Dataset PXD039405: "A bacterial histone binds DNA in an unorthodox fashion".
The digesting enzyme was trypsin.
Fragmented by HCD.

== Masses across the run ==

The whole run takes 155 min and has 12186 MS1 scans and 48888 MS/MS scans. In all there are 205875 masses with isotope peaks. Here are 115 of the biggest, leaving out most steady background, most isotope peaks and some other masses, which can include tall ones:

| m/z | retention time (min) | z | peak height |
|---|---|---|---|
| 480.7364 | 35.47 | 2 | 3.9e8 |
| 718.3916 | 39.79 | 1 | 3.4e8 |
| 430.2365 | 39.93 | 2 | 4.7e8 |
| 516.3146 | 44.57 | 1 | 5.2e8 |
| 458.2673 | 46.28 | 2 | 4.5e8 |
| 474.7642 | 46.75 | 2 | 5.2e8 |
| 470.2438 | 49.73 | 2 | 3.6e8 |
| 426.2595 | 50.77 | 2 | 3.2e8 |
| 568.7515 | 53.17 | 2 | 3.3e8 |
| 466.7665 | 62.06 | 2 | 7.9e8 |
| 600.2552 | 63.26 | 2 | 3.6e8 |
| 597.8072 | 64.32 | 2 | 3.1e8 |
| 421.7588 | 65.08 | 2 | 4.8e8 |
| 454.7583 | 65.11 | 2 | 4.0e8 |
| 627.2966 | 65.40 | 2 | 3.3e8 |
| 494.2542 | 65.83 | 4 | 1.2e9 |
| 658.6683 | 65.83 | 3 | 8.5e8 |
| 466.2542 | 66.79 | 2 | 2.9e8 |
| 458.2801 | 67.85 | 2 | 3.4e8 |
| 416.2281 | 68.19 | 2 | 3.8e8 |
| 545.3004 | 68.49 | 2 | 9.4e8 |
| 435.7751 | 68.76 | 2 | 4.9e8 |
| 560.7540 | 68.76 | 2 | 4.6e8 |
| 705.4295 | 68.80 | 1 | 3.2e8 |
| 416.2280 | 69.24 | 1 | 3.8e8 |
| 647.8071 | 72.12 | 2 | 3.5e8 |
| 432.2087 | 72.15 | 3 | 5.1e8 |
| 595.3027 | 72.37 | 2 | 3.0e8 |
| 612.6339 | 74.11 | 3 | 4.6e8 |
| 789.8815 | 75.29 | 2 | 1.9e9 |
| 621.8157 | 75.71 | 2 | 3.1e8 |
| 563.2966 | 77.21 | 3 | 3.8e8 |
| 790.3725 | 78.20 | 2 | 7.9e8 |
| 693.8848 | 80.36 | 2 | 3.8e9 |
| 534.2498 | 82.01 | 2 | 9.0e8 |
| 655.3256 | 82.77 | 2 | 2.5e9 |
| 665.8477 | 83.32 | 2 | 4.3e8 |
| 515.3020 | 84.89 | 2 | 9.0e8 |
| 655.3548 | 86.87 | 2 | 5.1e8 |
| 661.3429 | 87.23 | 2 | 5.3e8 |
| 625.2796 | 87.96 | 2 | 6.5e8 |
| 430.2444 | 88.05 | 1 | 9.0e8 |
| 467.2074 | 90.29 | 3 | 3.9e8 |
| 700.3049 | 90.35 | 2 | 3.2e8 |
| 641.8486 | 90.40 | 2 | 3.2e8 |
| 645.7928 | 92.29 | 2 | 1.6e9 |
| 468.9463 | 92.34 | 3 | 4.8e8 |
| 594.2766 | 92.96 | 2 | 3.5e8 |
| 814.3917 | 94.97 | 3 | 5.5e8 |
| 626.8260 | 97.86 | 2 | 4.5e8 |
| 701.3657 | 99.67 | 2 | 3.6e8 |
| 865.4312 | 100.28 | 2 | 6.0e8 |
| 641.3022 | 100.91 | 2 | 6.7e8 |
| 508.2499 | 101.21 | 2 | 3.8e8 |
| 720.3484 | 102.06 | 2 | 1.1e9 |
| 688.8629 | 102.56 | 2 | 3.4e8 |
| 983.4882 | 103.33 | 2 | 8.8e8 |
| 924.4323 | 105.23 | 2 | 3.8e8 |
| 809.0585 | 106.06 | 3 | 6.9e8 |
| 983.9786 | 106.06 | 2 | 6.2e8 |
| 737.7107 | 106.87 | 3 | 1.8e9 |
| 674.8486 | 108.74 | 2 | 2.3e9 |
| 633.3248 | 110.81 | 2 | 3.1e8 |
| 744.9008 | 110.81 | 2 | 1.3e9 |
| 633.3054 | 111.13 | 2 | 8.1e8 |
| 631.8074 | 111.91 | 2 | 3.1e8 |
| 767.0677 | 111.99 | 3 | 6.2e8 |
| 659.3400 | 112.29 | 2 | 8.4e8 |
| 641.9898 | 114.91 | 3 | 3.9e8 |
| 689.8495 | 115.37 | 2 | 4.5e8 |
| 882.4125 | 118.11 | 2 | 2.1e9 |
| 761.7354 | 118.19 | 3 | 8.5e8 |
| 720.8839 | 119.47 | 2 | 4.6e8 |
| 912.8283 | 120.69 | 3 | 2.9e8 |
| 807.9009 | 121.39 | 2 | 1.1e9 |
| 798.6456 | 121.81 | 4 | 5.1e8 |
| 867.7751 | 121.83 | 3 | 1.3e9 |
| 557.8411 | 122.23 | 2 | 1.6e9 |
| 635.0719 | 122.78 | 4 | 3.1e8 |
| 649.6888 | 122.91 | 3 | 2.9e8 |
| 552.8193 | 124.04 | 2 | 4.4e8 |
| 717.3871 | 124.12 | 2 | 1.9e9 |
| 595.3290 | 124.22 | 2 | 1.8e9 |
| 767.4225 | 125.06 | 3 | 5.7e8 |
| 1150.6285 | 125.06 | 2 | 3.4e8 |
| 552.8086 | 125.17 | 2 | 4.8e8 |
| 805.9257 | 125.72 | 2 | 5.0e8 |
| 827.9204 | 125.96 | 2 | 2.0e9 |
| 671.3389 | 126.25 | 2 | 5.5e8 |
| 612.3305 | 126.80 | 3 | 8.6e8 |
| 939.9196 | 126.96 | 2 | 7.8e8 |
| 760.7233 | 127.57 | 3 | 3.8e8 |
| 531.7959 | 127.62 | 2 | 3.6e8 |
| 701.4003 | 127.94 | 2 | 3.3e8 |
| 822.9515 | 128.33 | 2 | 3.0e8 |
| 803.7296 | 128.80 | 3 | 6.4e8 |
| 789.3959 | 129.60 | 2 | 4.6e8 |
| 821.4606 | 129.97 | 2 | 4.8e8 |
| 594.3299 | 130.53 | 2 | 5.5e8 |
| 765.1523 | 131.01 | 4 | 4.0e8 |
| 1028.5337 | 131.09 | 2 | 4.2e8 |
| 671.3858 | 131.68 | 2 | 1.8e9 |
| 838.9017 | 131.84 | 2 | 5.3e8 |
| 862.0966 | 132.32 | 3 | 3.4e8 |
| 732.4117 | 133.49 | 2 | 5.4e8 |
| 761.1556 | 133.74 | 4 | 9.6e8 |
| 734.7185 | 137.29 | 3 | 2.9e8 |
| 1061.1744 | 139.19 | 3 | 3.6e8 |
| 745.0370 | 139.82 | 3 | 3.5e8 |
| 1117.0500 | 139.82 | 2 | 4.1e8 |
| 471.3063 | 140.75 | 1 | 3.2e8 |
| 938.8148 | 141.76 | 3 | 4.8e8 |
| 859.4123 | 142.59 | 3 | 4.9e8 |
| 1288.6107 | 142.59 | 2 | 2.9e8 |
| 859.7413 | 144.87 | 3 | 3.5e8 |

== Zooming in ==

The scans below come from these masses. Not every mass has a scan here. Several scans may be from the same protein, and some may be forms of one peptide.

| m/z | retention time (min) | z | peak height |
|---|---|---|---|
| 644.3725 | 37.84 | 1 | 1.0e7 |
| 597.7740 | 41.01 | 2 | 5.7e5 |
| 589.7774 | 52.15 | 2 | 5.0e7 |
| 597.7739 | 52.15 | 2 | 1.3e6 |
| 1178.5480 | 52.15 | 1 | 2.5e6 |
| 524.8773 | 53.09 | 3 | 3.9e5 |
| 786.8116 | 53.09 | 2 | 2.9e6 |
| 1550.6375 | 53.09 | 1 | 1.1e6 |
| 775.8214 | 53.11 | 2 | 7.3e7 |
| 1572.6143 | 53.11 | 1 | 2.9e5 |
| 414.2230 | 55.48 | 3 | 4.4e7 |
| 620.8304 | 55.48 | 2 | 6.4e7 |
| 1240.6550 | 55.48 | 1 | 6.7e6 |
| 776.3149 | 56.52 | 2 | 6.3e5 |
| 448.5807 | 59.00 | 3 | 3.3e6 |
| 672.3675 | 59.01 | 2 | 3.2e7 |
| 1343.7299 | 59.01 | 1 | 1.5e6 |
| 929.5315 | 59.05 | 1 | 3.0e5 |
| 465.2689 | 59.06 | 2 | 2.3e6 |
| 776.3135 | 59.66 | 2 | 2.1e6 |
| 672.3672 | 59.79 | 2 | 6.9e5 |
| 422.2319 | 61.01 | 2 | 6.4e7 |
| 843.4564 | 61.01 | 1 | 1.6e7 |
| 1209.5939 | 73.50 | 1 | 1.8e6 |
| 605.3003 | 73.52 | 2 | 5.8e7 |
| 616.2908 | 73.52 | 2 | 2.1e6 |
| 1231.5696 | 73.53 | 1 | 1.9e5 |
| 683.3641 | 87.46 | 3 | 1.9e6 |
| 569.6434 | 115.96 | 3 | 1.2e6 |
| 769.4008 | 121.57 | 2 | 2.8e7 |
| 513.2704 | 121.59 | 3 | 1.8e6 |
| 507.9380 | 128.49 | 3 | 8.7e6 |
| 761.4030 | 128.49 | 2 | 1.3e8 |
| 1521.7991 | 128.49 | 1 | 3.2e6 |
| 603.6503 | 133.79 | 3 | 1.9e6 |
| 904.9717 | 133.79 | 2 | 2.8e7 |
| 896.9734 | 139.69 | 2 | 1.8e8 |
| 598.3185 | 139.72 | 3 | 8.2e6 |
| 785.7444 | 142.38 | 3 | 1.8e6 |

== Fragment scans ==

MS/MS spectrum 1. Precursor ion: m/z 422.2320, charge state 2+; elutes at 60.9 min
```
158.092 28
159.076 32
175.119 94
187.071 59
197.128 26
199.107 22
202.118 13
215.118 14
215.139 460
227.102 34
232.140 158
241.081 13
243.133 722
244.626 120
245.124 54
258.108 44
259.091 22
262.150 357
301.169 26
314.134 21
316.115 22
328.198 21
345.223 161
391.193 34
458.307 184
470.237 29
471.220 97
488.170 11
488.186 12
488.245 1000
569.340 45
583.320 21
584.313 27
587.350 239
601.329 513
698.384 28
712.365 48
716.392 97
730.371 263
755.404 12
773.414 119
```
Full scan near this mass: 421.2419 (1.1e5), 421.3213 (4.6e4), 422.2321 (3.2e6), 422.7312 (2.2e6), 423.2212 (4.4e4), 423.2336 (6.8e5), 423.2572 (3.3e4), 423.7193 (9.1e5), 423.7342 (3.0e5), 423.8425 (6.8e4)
Ions assigned:
y1-NH3 158.092
y1 175.119
PE-CO internal 199.107
a2 215.139
PE internal 227.102
b2 243.133
y4²⁺ 244.626
y2-NH3 245.124
y2 262.150
y5²⁺ 301.169
PES internal 314.134
y3 391.193
y4-H2O 470.237
y4-NH3 471.220
y4 488.245
y5-H2O 583.320
y5 601.329
y6-H2O 712.365
y6 730.371
Proposed peptide: IEIPESR
Confidence: 0.99
Lower-ranked matches: none
Apparently also in the isolation window: AGEELLGR, charge 2, m/z 422.73; its peaks: y2 232.140, b3 258.108, y3 345.223, y4 458.307, y5 587.350, y6 716.392, y7 773.414

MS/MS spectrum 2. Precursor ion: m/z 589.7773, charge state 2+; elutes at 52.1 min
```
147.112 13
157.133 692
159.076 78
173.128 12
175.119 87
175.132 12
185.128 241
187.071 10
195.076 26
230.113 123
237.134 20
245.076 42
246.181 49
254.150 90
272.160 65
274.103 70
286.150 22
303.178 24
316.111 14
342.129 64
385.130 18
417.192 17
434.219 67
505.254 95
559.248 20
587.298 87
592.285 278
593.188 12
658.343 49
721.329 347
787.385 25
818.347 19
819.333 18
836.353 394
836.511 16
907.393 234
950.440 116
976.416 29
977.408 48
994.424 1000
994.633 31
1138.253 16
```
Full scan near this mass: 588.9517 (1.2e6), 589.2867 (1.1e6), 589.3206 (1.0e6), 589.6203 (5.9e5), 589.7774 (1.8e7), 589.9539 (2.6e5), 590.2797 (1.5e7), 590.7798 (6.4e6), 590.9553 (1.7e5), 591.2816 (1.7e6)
Ions assigned:
a2 157.133
SA internal 159.076
y1 175.119
b2 185.128
AD internal 187.071
DE internal 245.076
b3-H2O 254.150
b3 272.160
SAD internal 274.103
y2-NH3 286.150
y2 303.178
ADE internal 316.111
y3-NH3 417.192
y3 434.219
y4 505.254
y5 592.285
y6 721.329
y7-H2O 818.347
y7-NH3 819.333
y7 836.353
y8 907.393
y9-H2O 976.416
y9 994.424
Proposed peptide: AISADESAMQR
Confidence: 0.99
Lower-ranked matches: none

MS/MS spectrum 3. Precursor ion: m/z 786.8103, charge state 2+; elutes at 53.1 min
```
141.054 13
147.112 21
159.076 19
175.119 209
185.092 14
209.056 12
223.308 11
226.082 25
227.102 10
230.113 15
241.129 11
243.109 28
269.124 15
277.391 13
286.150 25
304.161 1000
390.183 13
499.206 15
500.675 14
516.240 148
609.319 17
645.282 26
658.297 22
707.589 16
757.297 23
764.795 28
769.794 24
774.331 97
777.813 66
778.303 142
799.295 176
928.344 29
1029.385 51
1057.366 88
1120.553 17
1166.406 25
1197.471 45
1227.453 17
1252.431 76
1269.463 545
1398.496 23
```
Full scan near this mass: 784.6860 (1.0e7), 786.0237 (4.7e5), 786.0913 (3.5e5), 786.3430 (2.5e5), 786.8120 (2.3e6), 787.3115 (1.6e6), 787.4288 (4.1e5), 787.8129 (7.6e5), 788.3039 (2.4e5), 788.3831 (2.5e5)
Ions assigned:
TG internal 159.076
y1 175.119
b2-NH3 226.082
EP internal 227.102
b2 243.109
y2-H2O 286.150
y2 304.161
b3 390.183
y4-NH3 499.206
y4 516.240
y5 645.282
y6-NH3 757.297
y6 774.331
p-H2O²⁺ 777.813
p-NH3²⁺ 778.303
b7 799.295
b8 928.344
a9 1029.385
b9 1057.366
y10-NH3 1166.406
b11-NH3 1252.431
b11 1269.463
b12 1398.496
Proposed peptide: NQFTGNDEEPDER + a sodium ion in place of a proton (+21.982 Da) (site open)
Confidence: 0.90
Lower-ranked matches: none

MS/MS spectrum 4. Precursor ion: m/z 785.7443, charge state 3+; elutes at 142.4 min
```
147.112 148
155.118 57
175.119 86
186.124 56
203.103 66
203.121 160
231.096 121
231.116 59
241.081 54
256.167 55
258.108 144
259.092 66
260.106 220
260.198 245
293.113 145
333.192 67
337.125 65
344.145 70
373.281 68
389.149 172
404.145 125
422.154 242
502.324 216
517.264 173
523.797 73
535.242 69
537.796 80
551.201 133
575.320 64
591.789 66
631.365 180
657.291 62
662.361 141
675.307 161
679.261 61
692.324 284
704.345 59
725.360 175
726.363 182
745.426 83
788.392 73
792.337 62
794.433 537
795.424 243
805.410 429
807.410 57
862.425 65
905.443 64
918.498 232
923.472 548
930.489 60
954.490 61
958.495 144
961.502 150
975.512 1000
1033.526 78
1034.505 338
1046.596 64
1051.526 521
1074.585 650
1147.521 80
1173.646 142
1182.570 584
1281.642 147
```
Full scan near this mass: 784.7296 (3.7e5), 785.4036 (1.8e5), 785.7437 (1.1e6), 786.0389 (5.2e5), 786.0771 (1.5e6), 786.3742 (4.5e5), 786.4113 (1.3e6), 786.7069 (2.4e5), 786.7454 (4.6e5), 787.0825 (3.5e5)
Ions assigned:
y1 147.112
a2 203.103
VM-CO internal 203.121
b2 231.096
VM internal 231.116
EE-H2O internal 241.081
GVV internal 256.167
QE internal 258.108
EE internal 259.092
MQ internal 260.106
y2 260.198
EY internal 293.113
FK[Carbamidomethyl] internal 333.192
y3 373.281
MQE internal 389.149
EYE-H2O internal 404.145
EYE internal 422.154
y4 502.324
y8-H2O²⁺ 517.264
YEEI internal 535.242
b9²⁺ 537.796
EYEE internal 551.201
FK[Carbamidomethyl]EL internal 575.320
y9²⁺ 591.789
y5 631.365
b5-NH3 675.307
b5 692.324
b6-NH3 788.392
y6 794.433
b6 805.410
b7 918.498
y7 923.472
b8-NH3 958.495
b8 975.512
y8-H2O 1033.526
y8-NH3 1034.505
y8 1051.526
b9 1074.585
b10 1173.646
y9 1182.570
y10 1281.642
Proposed peptide: TEFK[Carbamidomethyl]ELLGVVMQEYEEIIK
Confidence: 0.70
Lower-ranked matches: none

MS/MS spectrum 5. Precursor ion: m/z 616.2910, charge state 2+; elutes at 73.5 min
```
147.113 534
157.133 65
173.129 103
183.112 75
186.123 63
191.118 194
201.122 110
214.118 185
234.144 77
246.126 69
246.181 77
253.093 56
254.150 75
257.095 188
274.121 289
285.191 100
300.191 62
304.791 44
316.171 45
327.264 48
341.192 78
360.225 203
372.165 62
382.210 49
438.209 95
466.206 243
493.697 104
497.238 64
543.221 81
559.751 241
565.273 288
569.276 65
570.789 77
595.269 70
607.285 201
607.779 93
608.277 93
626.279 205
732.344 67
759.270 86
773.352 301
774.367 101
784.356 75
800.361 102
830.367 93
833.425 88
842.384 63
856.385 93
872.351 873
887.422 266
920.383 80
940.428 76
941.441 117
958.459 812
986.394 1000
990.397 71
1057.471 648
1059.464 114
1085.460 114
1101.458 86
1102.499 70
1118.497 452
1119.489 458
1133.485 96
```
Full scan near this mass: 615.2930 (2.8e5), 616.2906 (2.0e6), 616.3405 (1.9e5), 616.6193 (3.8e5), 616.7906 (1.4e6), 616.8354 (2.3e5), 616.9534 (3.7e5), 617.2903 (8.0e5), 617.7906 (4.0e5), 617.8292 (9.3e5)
Ions assigned:
y1 147.113
NV-CO internal 186.123
NV internal 214.118
a2 246.126
y2 246.181
b2 274.121
y3 360.225
y4 497.238
y9²⁺ 559.751
p-H2O²⁺ 607.285
p-NH3²⁺ 607.779
p-NH3²⁺ M+1 608.277
b7 872.351
y7 887.422
y8-NH3 941.441
y8 958.459
b8 986.394
a9 1057.471
b9 1085.460
y9-NH3 1101.458
y9 1118.497
Proposed peptide: LC[Carbamidomethyl]ANYIDNVK with a sodium ion in place of a proton (+21.982 Da) (unlocalised)
Confidence: 0.90
Lower-ranked matches: none

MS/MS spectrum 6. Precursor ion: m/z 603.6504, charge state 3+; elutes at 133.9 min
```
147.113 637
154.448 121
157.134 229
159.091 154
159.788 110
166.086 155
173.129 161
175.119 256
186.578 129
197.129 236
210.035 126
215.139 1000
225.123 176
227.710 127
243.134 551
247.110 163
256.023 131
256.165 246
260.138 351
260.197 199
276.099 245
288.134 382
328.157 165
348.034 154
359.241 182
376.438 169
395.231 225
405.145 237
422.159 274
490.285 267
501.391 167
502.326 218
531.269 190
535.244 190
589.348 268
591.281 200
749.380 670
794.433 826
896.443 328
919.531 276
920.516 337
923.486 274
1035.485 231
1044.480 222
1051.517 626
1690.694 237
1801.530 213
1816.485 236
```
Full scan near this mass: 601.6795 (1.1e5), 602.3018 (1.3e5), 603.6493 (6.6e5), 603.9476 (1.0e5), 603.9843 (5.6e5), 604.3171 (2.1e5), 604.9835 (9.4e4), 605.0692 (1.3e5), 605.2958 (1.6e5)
Ions assigned:
y1 147.113
a2 215.139
b2-H2O 225.123
b2 243.134
GVV internal 256.165
y2 260.197
b4-H2O 395.231
M[Oxidation]QE internal 405.145
y4 502.326
y9-NH3²⁺ 591.281
y6 794.433
y7 923.486
y8 1051.517
Proposed peptide: ELLGVVM[Oxidation]QEYEEIIK
Confidence: 0.99
Lower-ranked matches: none

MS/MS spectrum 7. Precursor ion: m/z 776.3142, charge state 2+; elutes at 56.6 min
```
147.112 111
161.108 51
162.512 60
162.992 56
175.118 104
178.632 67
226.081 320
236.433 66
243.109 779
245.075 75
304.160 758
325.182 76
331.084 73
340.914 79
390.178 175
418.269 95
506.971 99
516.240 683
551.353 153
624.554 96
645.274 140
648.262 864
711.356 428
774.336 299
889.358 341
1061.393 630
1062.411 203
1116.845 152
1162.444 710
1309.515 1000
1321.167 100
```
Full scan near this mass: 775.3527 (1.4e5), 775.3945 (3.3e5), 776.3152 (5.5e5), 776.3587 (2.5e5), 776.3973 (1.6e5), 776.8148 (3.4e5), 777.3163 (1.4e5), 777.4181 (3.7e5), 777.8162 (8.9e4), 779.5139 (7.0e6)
Against scan 3, this peptide measures about 20.99 Da lighter. Shared peaks include that scan's b2, b3, y1, y2, y4, y5 and y6.
Ions assigned:
y1 175.118
b2-NH3 226.081
b2 243.109
DE internal 245.075
y2 304.160
b3 390.178
y4 516.240
y5 645.274
y6 774.336
y7 889.358
y9 1061.393
y10 1162.444
y11 1309.515
Proposed peptide: NQFTGN[Deamidated]DEEPDER
Confidence: 0.98
Lower-ranked matches: none

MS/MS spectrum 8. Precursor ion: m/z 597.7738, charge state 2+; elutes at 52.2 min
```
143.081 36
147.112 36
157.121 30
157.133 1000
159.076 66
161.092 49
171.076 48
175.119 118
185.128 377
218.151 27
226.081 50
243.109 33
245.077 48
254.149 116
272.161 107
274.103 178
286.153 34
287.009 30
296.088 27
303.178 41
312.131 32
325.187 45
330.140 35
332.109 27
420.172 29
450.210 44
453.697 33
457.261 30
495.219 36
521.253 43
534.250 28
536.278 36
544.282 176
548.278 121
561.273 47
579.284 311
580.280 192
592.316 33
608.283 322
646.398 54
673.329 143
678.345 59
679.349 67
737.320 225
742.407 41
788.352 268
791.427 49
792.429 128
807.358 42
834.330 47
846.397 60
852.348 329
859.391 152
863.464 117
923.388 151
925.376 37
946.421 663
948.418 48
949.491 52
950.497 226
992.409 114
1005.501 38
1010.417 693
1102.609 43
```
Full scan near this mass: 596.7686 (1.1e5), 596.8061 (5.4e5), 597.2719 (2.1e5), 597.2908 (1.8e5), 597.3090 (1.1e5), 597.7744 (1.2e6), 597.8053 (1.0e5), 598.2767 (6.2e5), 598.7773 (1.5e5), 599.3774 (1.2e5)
Relative to scan 2, this peptide measures about 15.99 Da heavier. Recurring here: scan 2's b2, b3, y1 and y2. Shifted by that mass: that scan's y3 to 450.210, y4 to 521.253, y5 to 608.283, y6 to 737.320, y7 to 852.348.
Ions assigned:
a2 157.133
SA internal 159.076
y1 175.119
b2 185.128
DE internal 245.077
b3-H2O 254.149
b3 272.161
SAD internal 274.103
y2-NH3 286.153
y2 303.178
b4-H2O 325.187
DES internal 332.109
y3 450.210
y4 521.253
y5-CH4SO 544.282
y5 608.283
y6-CH4SO 673.329
y6 737.320
y7-CH4SO 788.352
y7-H2O 834.330
y7 852.348
y8-CH4SO 859.391
y8 923.388
y9-CH4SO 946.421
y9-H2O 992.409
y9 1010.417
Proposed peptide: AISADESAM[Oxidation]QR
Confidence: 0.99
Lower-ranked matches: none

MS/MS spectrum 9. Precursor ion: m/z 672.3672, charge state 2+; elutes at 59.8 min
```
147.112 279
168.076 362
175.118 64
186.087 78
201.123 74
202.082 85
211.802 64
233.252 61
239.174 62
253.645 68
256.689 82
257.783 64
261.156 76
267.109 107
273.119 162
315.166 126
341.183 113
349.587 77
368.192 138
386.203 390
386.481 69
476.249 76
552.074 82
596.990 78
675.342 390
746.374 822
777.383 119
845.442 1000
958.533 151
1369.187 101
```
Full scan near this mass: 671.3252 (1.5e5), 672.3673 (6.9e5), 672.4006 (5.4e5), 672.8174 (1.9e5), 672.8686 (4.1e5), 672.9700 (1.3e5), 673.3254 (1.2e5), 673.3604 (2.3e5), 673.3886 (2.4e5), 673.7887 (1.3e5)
Ions assigned:
y1 147.112
NA internal 186.087
b2 201.123
SN internal 202.082
y2 261.156
SNA internal 273.119
b3 315.166
b4-H2O 368.192
b4 386.203
y4 476.249
y6 675.342
y7 746.374
y8 845.442
y9 958.533
Proposed peptide: LSNALVAAQQSNK
Confidence: 0.99
Lower-ranked matches: none

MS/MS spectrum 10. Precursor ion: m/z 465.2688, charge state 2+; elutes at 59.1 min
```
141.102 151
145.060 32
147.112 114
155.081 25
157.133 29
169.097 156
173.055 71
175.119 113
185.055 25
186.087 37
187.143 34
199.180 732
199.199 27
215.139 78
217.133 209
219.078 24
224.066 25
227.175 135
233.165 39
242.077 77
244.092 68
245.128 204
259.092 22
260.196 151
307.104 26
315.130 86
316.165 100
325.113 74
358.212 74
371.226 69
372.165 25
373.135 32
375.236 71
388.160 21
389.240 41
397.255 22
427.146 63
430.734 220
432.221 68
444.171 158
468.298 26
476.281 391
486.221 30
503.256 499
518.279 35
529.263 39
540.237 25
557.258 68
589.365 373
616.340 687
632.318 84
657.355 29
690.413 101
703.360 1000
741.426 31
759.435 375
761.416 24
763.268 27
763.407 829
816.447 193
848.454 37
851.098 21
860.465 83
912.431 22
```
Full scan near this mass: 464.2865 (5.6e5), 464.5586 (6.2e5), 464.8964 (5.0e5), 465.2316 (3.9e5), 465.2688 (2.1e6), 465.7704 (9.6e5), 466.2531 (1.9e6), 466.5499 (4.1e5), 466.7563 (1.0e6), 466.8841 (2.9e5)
Ions assigned:
y1 147.112
a2 199.180
b2 227.175
y2 260.196
ANE internal 315.130
y3-H2O 371.226
NEE internal 373.135
y3 389.240
ANEE internal 444.171
NEEL internal 486.221
y4 518.279
y5 632.318
y6 703.360
y7 816.447
Proposed peptide: LIANEELK
Confidence: 0.99
Lower-ranked matches: none

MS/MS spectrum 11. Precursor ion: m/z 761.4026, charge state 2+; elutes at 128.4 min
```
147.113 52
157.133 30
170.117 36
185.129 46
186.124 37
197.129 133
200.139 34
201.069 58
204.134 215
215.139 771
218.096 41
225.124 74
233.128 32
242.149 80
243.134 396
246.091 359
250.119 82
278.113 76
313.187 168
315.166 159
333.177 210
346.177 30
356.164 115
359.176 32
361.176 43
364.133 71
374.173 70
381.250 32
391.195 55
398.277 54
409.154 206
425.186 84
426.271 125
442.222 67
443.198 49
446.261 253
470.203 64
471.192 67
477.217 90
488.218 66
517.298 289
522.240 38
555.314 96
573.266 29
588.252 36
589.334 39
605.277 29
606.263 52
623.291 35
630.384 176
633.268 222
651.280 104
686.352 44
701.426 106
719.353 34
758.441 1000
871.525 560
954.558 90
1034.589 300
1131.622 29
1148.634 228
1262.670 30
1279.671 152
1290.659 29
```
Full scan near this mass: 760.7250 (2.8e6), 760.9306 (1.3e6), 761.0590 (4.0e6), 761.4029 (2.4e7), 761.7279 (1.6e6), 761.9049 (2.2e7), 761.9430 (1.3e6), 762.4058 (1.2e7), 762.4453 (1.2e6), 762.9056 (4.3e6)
Ions assigned:
y1 147.113
AL-CO internal 157.133
AL internal 185.129
y2-H2O 186.124
y2 204.134
a2 215.139
MN-CO internal 218.096
b2-H2O 225.124
IGA internal 242.149
b2 243.134
MN internal 246.091
NY-CO internal 250.119
NY internal 278.113
GALA internal 313.187
y3-H2O 315.166
y3 333.177
a3 346.177
b3-H2O 356.164
IMN internal 359.176
b3 374.173
NYI internal 391.195
MNY internal 409.154
y4 446.261
b4-H2O 470.203
b4-NH3 471.192
b4 488.218
y5 517.298
IMNY internal 522.240
y6 630.384
b5-H2O 633.268
b5 651.280
y7 701.426
y8 758.441
y9 871.525
y10 1034.589
y11 1148.634
y12 1279.671
Proposed peptide: EIMNYIGALALEGK
Confidence: 0.99
Lower-ranked matches: none

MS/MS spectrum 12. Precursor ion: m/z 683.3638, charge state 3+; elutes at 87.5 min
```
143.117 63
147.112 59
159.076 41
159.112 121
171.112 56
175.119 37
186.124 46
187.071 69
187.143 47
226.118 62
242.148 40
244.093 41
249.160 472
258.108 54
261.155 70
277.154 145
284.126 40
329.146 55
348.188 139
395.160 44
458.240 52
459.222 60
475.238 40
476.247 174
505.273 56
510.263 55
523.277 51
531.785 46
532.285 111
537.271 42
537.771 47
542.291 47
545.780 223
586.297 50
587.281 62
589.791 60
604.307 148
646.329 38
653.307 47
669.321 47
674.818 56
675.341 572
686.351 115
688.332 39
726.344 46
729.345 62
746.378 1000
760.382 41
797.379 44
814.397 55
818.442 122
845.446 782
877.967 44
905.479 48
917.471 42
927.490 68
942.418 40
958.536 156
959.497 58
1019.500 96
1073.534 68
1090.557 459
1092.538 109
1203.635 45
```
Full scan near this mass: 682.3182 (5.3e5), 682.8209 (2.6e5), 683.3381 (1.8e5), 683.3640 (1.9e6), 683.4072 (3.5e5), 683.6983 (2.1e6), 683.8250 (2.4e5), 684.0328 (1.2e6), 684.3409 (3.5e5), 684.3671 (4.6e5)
Compared with scan 9, the neutral mass is about 704.35 Da heavier. Recurring here: that scan's y1, y2, y4, y6, y7, y8 and y9. Shifted by that mass: scan 9's b2 to 905.479 (b7 here), b4 to 1090.557 (b9 here).
Ions assigned:
VA-CO internal 143.117
y1 147.112
VA internal 171.112
IQ internal 242.148
QD internal 244.093
a2 249.160
y2 261.155
b2 277.154
y3 348.188
y4-H2O 458.240
y4-NH3 459.222
y4 476.247
b8²⁺ 510.263
b9-NH3²⁺ 537.271
b9-NH3²⁺ M+1 537.771
IQDK[Carbamidomethyl] internal 542.291
b9²⁺ 545.780
y5-H2O 586.297
y5-NH3 587.281
y5 604.307
y6 675.341
b5-NH3 688.332
y7-NH3 729.345
y7 746.378
b6 818.442
y8 845.446
y16-NH3²⁺ 877.967
b7 905.479
y9 958.536
b9-NH3 1073.534
b9 1090.557
b10 1203.635
Proposed peptide: YIQDK[Carbamidomethyl]LSNALVAAQQSNK
Confidence: 0.75
Lower-ranked matches: none

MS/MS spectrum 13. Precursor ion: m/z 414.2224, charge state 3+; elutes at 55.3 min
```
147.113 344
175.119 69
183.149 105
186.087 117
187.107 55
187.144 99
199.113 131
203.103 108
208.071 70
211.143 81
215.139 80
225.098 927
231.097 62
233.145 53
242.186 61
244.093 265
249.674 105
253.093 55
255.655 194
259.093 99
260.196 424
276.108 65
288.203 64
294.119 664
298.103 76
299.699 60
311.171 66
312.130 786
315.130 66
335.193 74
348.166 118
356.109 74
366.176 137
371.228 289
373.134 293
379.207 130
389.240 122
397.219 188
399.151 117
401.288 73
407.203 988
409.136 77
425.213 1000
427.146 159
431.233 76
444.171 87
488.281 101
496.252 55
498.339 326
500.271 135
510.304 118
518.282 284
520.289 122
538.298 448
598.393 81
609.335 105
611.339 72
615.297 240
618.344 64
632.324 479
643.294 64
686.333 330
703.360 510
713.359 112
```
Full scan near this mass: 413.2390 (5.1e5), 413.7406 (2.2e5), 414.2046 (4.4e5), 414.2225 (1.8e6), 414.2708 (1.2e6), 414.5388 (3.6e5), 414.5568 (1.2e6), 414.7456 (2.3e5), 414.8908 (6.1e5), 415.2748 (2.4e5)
Compared with scan 10, the neutral mass is about 311.12 Da heavier. Shared peaks include scan 10's y1, y2, y3, y4, y5 and y6. Shifted by that mass: that scan's b2 to 538.298 (b5 here).
Ions assigned:
y1 147.113
AN internal 186.087
b2 225.098
EE-CO internal 231.097
y2-H2O 242.186
NE internal 244.093
EE internal 259.093
y2 260.196
b3-H2O 294.119
b3 312.130
ANE internal 315.130
y3-H2O 371.228
NEE internal 373.134
y3 389.240
a4 397.219
b4-H2O 407.203
b4 425.213
ANEE internal 444.171
y4-H2O 500.271
a5 510.304
y4 518.282
b5-H2O 520.289
b5 538.298
b6 609.335
y5-NH3 615.297
y5 632.324
y6-NH3 686.333
y6 703.360
Proposed peptide: SHSLIANEELK
Confidence: 0.99
Lower-ranked matches: none

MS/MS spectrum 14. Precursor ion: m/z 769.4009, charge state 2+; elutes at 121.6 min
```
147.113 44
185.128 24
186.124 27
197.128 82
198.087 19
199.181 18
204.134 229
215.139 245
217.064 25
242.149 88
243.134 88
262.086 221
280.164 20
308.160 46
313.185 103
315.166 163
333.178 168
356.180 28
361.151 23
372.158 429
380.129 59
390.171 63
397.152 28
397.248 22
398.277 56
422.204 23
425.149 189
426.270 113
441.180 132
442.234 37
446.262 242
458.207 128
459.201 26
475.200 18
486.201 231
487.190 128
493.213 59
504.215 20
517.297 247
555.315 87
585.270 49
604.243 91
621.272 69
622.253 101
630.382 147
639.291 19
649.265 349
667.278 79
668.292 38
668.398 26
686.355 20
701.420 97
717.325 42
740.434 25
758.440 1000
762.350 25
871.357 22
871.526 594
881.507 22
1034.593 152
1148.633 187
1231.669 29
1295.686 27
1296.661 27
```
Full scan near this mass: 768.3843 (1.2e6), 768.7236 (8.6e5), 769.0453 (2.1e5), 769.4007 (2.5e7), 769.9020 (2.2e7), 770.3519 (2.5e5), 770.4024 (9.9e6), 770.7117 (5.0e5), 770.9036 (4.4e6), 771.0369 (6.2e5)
Compared with scan 11, this peptide measures about 16.00 Da heavier. The peaks in common include scan 11's y4, y5, y6, y7, y8, y9, y10 and y11. Moved by the same mass: scan 11's b3 to 390.171, b4 to 504.215, b5 to 667.278.
Ions assigned:
y1 147.113
AL internal 185.128
y2-H2O 186.124
y2 204.134
a2 215.139
IGA internal 242.149
b2 243.134
M[Oxidation]N internal 262.086
GALA internal 313.185
y3-H2O 315.166
y3 333.178
b3-H2O 372.158
b3 390.171
M[Oxidation]NY internal 425.149
y4 446.262
b4-H2O 486.201
b4-NH3 487.190
b4 504.215
y5 517.297
y6 630.382
b5-H2O 649.265
b5 667.278
y7 701.420
y8-H2O 740.434
y8 758.440
b6-H2O 762.350
y9 871.526
y10 1034.593
y11 1148.633
y12-CH4SO 1231.669
Proposed peptide: EIM[Oxidation]NYIGALALEGK
Confidence: 0.99
Lower-ranked matches: none

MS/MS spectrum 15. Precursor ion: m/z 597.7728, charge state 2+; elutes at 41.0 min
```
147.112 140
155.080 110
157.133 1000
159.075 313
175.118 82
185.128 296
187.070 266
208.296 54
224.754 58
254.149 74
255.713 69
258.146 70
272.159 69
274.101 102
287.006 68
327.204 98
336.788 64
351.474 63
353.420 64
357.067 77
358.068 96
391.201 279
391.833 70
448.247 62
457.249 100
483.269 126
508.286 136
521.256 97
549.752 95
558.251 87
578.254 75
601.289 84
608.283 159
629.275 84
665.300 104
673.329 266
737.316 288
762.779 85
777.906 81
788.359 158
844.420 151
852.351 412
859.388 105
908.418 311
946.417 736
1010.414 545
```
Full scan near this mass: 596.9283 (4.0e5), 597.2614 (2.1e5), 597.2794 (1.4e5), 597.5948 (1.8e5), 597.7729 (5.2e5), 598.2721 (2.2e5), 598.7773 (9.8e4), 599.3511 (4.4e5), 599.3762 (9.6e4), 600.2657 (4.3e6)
Same precursor as scan 8, but 11 min earlier. Shared peaks include scan 8's b2, b3, y1, y4, y5, y6, y7 and y9.
Ions assigned:
a2 157.133
y1 175.118
b2 185.128
b3-H2O 254.149
b3 272.159
SAD internal 274.101
y4-CH4SO 457.249
y4 521.256
y5 608.283
y6 737.316
y7 852.351
y8-CH4SO 859.388
y9-CH4SO 946.417
y9 1010.414
Proposed peptide: AISADESAM[Oxidation]QR
Confidence: 0.99
Lower-ranked matches: none

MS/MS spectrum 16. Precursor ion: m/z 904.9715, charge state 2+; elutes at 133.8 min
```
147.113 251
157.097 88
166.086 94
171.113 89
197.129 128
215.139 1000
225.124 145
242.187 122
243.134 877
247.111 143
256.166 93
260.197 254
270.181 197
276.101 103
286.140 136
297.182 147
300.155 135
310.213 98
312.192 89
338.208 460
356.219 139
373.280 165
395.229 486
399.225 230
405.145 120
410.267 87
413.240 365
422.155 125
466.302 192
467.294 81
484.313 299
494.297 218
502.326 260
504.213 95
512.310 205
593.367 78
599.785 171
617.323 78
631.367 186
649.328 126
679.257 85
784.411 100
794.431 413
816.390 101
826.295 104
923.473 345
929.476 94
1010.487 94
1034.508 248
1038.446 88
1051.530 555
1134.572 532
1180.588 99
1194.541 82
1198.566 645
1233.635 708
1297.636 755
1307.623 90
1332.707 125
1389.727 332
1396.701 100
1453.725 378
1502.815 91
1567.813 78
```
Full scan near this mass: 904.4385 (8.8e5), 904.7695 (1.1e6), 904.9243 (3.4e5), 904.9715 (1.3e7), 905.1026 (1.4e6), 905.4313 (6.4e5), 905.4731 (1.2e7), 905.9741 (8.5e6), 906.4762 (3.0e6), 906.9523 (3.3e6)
The same neutral mass as scan 6, at another charge and at about the same time. Shared peaks include scan 6's b2, y1, y2, y4, y6, y7 and y8.
Ions assigned:
y1 147.113
GV internal 157.097
LG internal 171.113
a2 215.139
b2-H2O 225.124
y2-H2O 242.187
b2 243.134
VM[Oxidation] internal 247.111
GVV internal 256.166
y2 260.197
LGV internal 270.181
M[Oxidation]Q internal 276.101
b3-H2O 338.208
b3 356.219
y3 373.280
b4-H2O 395.229
M[Oxidation]QE internal 405.145
b4 413.240
EYE internal 422.155
y4-H2O 484.313
b5-H2O 494.297
y4 502.326
VM[Oxidation]QE internal 504.213
b5 512.310
b6-H2O 593.367
y9²⁺ 599.785
y5 631.367
y6 794.431
y7 923.473
y8-NH3 1034.508
y8 1051.530
y9-CH4SO 1134.572
y9 1198.566
y10-CH4SO 1233.635
y10 1297.636
b11 1307.623
y11-CH4SO 1332.707
y12-CH4SO 1389.727
y11 1396.701
y12 1453.725
y13-CH4SO 1502.815
Proposed peptide: ELLGVVM[Oxidation]QEYEEIIK
Confidence: 0.99
Lower-ranked matches: none

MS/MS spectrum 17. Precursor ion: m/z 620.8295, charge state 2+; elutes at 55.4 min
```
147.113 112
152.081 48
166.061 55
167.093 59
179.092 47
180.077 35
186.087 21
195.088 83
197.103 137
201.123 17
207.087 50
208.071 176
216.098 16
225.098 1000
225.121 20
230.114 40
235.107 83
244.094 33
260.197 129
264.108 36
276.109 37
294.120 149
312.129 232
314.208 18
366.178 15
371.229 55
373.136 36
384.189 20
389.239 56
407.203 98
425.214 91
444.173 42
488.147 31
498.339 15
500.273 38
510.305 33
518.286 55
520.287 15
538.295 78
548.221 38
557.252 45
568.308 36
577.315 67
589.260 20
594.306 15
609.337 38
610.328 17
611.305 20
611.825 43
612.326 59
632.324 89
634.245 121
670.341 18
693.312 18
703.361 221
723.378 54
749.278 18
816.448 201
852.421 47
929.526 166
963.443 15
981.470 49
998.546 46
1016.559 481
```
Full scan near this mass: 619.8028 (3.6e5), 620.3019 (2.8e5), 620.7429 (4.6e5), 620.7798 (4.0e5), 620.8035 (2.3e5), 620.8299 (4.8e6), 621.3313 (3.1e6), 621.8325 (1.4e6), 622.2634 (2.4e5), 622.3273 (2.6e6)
The same neutral mass as scan 13, at another charge and at about the same time. The peaks in common include scan 13's b5, b6, y1, y2, y3, y4, y5 and y6.
Ions assigned:
y1 147.113
AN internal 186.087
a2 197.103
SL internal 201.123
b2-H2O 207.087
NE-CO internal 216.098
b2 225.098
NE internal 244.094
y2 260.197
b3-H2O 294.120
b3 312.129
SLI internal 314.208
y3-H2O 371.229
NEE internal 373.136
y3 389.239
b4-H2O 407.203
b4 425.214
ANEE internal 444.173
y4-H2O 500.273
a5 510.305
y4 518.286
b5-H2O 520.287
b5 538.295
y10-H2O²⁺ 568.308
y10²⁺ 577.315
b6 609.337
p-H2O²⁺ 611.825
p-H2O²⁺ M+1 612.326
y5 632.324
y6 703.361
b7 723.378
y7 816.448
b8 852.421
y8 929.526
b9-H2O 963.443
b9 981.470
y9-H2O 998.546
y9 1016.559
Proposed peptide: SHSLIANEELK
Confidence: 0.99
Lower-ranked matches: none

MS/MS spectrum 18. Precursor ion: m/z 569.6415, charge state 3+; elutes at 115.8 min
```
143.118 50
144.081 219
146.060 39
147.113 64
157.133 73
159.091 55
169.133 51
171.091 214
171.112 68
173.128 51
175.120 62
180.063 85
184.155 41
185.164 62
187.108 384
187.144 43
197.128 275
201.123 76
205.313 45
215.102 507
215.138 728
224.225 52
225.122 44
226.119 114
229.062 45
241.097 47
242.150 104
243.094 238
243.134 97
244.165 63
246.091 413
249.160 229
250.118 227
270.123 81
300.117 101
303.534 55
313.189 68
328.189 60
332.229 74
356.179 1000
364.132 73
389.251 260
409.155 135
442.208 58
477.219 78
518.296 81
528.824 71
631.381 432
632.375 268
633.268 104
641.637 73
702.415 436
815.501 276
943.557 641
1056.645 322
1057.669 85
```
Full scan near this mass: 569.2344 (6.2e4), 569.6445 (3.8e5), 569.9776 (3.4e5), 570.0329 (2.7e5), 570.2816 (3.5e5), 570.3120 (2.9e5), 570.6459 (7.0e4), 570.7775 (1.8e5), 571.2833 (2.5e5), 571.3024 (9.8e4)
Relative to scan 11, this peptide measures about 185.11 Da heavier. The peaks in common include that scan's b2 and y1. Shifted by that mass: scan 11's y2 to 389.251 (y3 here), y3 to 518.296 (y4 here), y4 to 631.381 (y5 here), y5 to 702.415 (y6 here), y6 to 815.501 (y7 here).
Ions assigned:
y1 147.113
a2 215.138
b2-H2O 225.122
IGA internal 242.150
b2 243.134
GALA internal 313.189
y2 332.229
y3 389.251
MNY internal 409.155
y4 518.296
y10²⁺ 528.824
y5 631.381
b5-H2O 633.268
y6 702.415
y7 815.501
y9 943.557
y10 1056.645
Proposed peptide: EIMNYIGALALEGK[Carbamidomethyl]K
Confidence: 0.65
Lower-ranked matches: EIMNYIGALALEGKK[Carbamidomethyl] - 0.10
Too few site-determining ions to place the modification firmly.

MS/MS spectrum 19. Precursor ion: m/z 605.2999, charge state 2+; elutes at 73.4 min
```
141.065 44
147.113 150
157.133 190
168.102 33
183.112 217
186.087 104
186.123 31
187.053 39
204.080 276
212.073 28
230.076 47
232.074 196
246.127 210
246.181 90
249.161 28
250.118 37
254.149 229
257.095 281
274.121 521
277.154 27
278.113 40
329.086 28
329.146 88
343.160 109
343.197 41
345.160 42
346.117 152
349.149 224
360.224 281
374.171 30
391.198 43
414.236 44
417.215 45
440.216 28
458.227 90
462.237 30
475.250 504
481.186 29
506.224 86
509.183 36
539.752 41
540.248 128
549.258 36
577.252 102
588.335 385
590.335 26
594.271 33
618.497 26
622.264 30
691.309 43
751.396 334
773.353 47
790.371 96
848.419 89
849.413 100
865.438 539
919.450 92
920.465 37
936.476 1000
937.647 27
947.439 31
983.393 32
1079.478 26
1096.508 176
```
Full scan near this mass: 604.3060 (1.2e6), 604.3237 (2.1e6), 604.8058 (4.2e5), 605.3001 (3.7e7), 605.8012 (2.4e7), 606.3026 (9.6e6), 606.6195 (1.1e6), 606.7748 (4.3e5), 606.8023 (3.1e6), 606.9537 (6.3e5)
Against scan 5, this peptide measures about 21.98 Da lighter. Shared peaks include scan 5's b2, y1, y2 and y3. Shifted by that mass: scan 5's y4 to 475.250, y7 to 865.438, y8 to 936.476, y9 to 1096.508.
Ions assigned:
y1 147.113
AN internal 186.087
C[Carbamidomethyl]A-CO internal 204.080
DN internal 230.076
C[Carbamidomethyl]A internal 232.074
a2 246.127
y2 246.181
YI-CO internal 249.161
NY-CO internal 250.118
b2 274.121
YI internal 277.154
NY internal 278.113
DNV internal 329.146
IDN internal 343.160
y3-NH3 343.197
b3 345.160
C[Carbamidomethyl]AN internal 346.117
ANY internal 349.149
y3 360.224
NYI internal 391.198
y4-NH3 458.227
ANYI internal 462.237
y4 475.250
NYID internal 506.224
C[Carbamidomethyl]ANY internal 509.183
y9-H2O²⁺ 539.752
y9-NH3²⁺ 540.248
y5 588.335
a5 594.271
b5 622.264
y6 751.396
y7-NH3 848.419
y7 865.438
y8-NH3 919.450
y8 936.476
y9-NH3 1079.478
y9 1096.508
Proposed peptide: LC[Carbamidomethyl]ANYIDNVK
Confidence: 0.99
Lower-ranked matches: none

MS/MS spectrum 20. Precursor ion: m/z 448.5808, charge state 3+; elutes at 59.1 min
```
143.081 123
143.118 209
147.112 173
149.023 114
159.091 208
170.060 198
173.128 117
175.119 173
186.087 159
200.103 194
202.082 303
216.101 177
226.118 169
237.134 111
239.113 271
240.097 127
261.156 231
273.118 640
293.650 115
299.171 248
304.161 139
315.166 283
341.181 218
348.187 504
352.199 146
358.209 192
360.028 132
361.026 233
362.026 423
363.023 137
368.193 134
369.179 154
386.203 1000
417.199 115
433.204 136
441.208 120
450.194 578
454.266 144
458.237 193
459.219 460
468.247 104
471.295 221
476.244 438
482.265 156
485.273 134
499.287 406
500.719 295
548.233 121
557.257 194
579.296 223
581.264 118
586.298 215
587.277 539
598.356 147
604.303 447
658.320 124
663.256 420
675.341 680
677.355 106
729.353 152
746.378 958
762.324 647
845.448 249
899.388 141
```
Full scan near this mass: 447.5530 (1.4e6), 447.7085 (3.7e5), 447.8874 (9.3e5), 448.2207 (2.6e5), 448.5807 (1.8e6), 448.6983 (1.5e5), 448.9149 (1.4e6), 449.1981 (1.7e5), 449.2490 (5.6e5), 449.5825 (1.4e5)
Same neutral mass as scan 9, in a different charge state. Shared peaks include scan 9's b3, b4, y1, y2, y4, y6, y7 and y8.
Ions assigned:
AA internal 143.081
y1 147.112
a2 173.128
NA internal 186.087
AQ internal 200.103
SN internal 202.082
y2 261.156
SNA internal 273.118
y5-H2O²⁺ 293.650
NAL internal 299.171
b3 315.166
y3 348.187
a4 358.209
b4-H2O 368.193
b4-NH3 369.179
b4 386.203
y4-H2O 458.237
y4-NH3 459.219
a5 471.295
y4 476.244
b5-NH3 482.265
b5 499.287
y5-H2O 586.298
y5-NH3 587.277
b6 598.356
y5 604.303
y6-NH3 658.320
y6 675.341
y7-NH3 729.353
y7 746.378
y8 845.448
Proposed peptide: LSNALVAAQQSNK
Confidence: 0.99
Lower-ranked matches: none
Apparently also in the isolation window: GGILTHVDDEER, charge 3, m/z 447.55; its peaks: y1 175.119, y2 304.161, y3 433.204, y4 548.233, y5 663.256, y6 762.324, y7 899.388

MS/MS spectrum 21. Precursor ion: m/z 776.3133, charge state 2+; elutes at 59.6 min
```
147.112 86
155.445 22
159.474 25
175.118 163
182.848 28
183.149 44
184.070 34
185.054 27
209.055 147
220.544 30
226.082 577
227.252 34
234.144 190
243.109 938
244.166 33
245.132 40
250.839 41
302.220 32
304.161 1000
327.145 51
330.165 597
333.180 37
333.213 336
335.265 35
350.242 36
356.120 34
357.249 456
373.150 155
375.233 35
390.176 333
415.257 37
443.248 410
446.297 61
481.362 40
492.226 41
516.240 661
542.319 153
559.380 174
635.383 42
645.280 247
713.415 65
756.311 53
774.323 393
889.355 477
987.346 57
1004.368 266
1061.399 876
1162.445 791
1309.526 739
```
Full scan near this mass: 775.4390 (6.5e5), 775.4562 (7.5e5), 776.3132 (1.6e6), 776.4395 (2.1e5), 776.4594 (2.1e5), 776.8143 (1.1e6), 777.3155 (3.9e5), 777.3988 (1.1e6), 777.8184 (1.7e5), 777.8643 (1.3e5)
Same precursor as scan 7, but 3 min later. Shared peaks include scan 7's y2, y4, y5, y6, y7, y9, y10 and y11.
Ions assigned:
y1 175.118
b2-NH3 226.082
b2 243.109
y2 304.161
b3-NH3 373.150
b3 390.176
y4 516.240
y5 645.280
y6-H2O 756.311
y6 774.323
y7 889.355
y8-NH3 987.346
y8 1004.368
y9 1061.399
y10 1162.445
y11 1309.526
Proposed peptide: NQFTGN[Deamidated]DEEPDER
Confidence: 0.99
Lower-ranked matches: none

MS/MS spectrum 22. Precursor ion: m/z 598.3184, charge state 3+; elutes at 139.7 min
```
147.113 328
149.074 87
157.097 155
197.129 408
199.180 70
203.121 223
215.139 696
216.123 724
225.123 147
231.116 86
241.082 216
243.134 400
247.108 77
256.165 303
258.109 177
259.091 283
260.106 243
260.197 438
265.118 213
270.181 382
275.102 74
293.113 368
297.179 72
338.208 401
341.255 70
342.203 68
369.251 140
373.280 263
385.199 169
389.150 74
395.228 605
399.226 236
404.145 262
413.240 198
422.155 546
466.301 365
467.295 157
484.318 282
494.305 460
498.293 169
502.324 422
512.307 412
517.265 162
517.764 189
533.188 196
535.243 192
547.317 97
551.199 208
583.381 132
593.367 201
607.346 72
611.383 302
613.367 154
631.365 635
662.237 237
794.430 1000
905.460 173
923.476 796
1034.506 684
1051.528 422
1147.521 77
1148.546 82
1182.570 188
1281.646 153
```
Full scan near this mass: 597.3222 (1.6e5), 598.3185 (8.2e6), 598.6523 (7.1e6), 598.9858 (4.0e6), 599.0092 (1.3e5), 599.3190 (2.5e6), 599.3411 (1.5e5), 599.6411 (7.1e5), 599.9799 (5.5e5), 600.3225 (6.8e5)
Compared with scan 16, this peptide measures about 16.00 Da lighter. The peaks in common include scan 16's y1, y2, y3, y4, y5, y6, y7 and y8. Shifted by that mass: that scan's y9 to 1182.570, y10 to 1281.646.
Ions assigned:
y1 147.113
GV internal 157.097
VM-CO internal 203.121
a2 215.139
b2-H2O 225.123
VM internal 231.116
EE-H2O internal 241.082
b2 243.134
GVV internal 256.165
QE internal 258.109
EE internal 259.091
MQ internal 260.106
y2 260.197
EY-CO internal 265.118
LGV internal 270.181
EY-H2O internal 275.102
EY internal 293.113
b3-H2O 338.208
LGVV internal 369.251
y3 373.280
MQE internal 389.150
b4-H2O 395.228
EYE-H2O internal 404.145
b4 413.240
EYE internal 422.155
y4-H2O 484.318
y4 502.324
b5 512.307
y8-H2O²⁺ 517.265
y8-H2O²⁺ M+1 517.764
YEEI internal 535.243
EYEE internal 551.199
a6 583.381
b6-H2O 593.367
b6 611.383
y5 631.365
y6 794.430
y7-H2O 905.460
y7 923.476
y8-NH3 1034.506
y8 1051.528
y9 1182.570
y10 1281.646
Proposed peptide: ELLGVVMQEYEEIIK
Confidence: 0.99
Lower-ranked matches: none

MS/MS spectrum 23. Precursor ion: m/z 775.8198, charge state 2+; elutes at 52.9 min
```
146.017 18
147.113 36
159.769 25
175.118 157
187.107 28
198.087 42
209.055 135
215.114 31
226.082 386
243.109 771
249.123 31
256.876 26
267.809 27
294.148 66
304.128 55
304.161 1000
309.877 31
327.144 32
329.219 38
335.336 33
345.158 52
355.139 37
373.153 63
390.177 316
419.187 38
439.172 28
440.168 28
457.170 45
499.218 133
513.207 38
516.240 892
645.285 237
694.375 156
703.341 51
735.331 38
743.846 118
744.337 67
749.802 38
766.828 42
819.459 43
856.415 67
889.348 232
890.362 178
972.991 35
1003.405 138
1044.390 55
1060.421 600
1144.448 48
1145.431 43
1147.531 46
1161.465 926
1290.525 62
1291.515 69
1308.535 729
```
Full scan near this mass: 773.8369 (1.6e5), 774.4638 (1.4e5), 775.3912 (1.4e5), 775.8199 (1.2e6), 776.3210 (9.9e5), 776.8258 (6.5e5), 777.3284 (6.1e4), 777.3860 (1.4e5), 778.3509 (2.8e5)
Relative to scan 21, this peptide measures about 0.99 Da lighter. The peaks in common include that scan's b2, b3, y1, y2, y4, y5 and y7. Shifted by that mass: scan 21's y9 to 1060.421, y10 to 1161.465, y11 to 1308.535.
Ions assigned:
y1 175.118
a2 215.114
b2-NH3 226.082
b2 243.109
FT internal 249.123
y2 304.161
b3-NH3 373.153
b3 390.177
y3 419.187
y4-NH3 499.218
y4 516.240
y5 645.285
y7 889.348
y8 1003.405
y9 1060.421
y10-NH3 1144.448
y10 1161.465
y11-H2O 1290.525
y11-NH3 1291.515
y11 1308.535
Proposed peptide: NQFTGNDEEPDER
Confidence: 0.99
Lower-ranked matches: none

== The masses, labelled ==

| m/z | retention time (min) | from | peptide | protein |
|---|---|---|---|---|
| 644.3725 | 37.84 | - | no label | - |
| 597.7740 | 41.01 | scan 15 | AISADESAM[Oxidation]QR | prkA |
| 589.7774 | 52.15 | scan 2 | AISADESAMQR | prkA |
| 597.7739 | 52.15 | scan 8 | AISADESAM[Oxidation]QR | prkA |
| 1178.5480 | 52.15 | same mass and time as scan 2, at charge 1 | AISADESAMQR | prkA |
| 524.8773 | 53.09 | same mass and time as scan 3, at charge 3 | NQFTGNDEEPDER with a sodium ion in place of a proton (+21.982 Da) (unlocalised) | prkA |
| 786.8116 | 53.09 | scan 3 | NQFTGNDEEPDER, carrying a sodium ion in place of a proton (+21.982 Da) at an undetermined site | prkA |
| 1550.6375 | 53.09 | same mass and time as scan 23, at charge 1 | NQFTGNDEEPDER | prkA |
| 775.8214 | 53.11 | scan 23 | NQFTGNDEEPDER | prkA |
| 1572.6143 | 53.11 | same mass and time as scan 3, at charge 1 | NQFTGNDEEPDER with a sodium ion in place of a proton (+21.982 Da); the site is not settled | prkA |
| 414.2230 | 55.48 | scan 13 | SHSLIANEELK | prkA |
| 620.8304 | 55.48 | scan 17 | SHSLIANEELK | prkA |
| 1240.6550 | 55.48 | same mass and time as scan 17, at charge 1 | SHSLIANEELK | prkA |
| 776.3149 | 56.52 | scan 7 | NQFTGN[Deamidated]DEEPDER | prkA |
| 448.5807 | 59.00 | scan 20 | LSNALVAAQQSNK | prkA |
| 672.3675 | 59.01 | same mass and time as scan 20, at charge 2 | LSNALVAAQQSNK | prkA |
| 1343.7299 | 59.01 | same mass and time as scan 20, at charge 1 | LSNALVAAQQSNK | prkA |
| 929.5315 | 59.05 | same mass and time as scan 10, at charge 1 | LIANEELK | prkA |
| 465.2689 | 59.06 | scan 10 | LIANEELK | prkA |
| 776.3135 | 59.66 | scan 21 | NQFTGN[Deamidated]DEEPDER | prkA |
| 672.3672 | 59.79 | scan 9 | LSNALVAAQQSNK | prkA |
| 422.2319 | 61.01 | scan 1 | IEIPESR | prkA |
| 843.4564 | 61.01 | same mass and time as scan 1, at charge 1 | IEIPESR | prkA |
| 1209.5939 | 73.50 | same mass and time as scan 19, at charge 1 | LC[Carbamidomethyl]ANYIDNVK | prkA |
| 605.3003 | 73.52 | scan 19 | LC[Carbamidomethyl]ANYIDNVK | prkA |
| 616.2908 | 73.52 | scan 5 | LC[Carbamidomethyl]ANYIDNVK, carrying a sodium ion in place of a proton (+21.982 Da) at an undetermined site | prkA |
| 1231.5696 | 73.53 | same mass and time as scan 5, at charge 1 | LC[Carbamidomethyl]ANYIDNVK + a sodium ion in place of a proton (+21.982 Da) (site open) | prkA |
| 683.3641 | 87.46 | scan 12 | YIQDK[Carbamidomethyl]LSNALVAAQQSNK (uncertain) | prkA, if the peptide is right |
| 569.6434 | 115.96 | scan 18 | EIMNYIGALALEGK[Carbamidomethyl]K (uncertain) | prkA, if the peptide is right |
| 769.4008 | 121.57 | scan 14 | EIM[Oxidation]NYIGALALEGK | prkA |
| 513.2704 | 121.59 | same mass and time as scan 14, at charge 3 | EIM[Oxidation]NYIGALALEGK | prkA |
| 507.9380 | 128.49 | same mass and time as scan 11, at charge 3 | EIMNYIGALALEGK | prkA |
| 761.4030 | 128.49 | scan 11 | EIMNYIGALALEGK | prkA |
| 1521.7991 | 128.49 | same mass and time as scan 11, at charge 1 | EIMNYIGALALEGK | prkA |
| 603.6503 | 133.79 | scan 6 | ELLGVVM[Oxidation]QEYEEIIK | prkA |
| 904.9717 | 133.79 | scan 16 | ELLGVVM[Oxidation]QEYEEIIK | prkA |
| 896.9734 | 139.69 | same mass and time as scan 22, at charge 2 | ELLGVVMQEYEEIIK | prkA |
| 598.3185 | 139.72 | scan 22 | ELLGVVMQEYEEIIK | prkA |
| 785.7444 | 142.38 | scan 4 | TEFK[Carbamidomethyl]ELLGVVMQEYEEIIK (uncertain) | prkA, if the peptide is right |

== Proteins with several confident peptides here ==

- Scans 1, 2, 3, 5, 6, 7, 8, 9, 10, 11, 13, 14, 15, 16, 17, 19, 20, 21, 22 and 23: 9 peptides of Serine protein kinase (prkA, Q6MR70). These scans cover residues 468-480, 498-508, 513-527, 533-553, 563-575, 584-590 and 597-610 of its 691 residues. Scans 4, 12 and 18 may belong here too.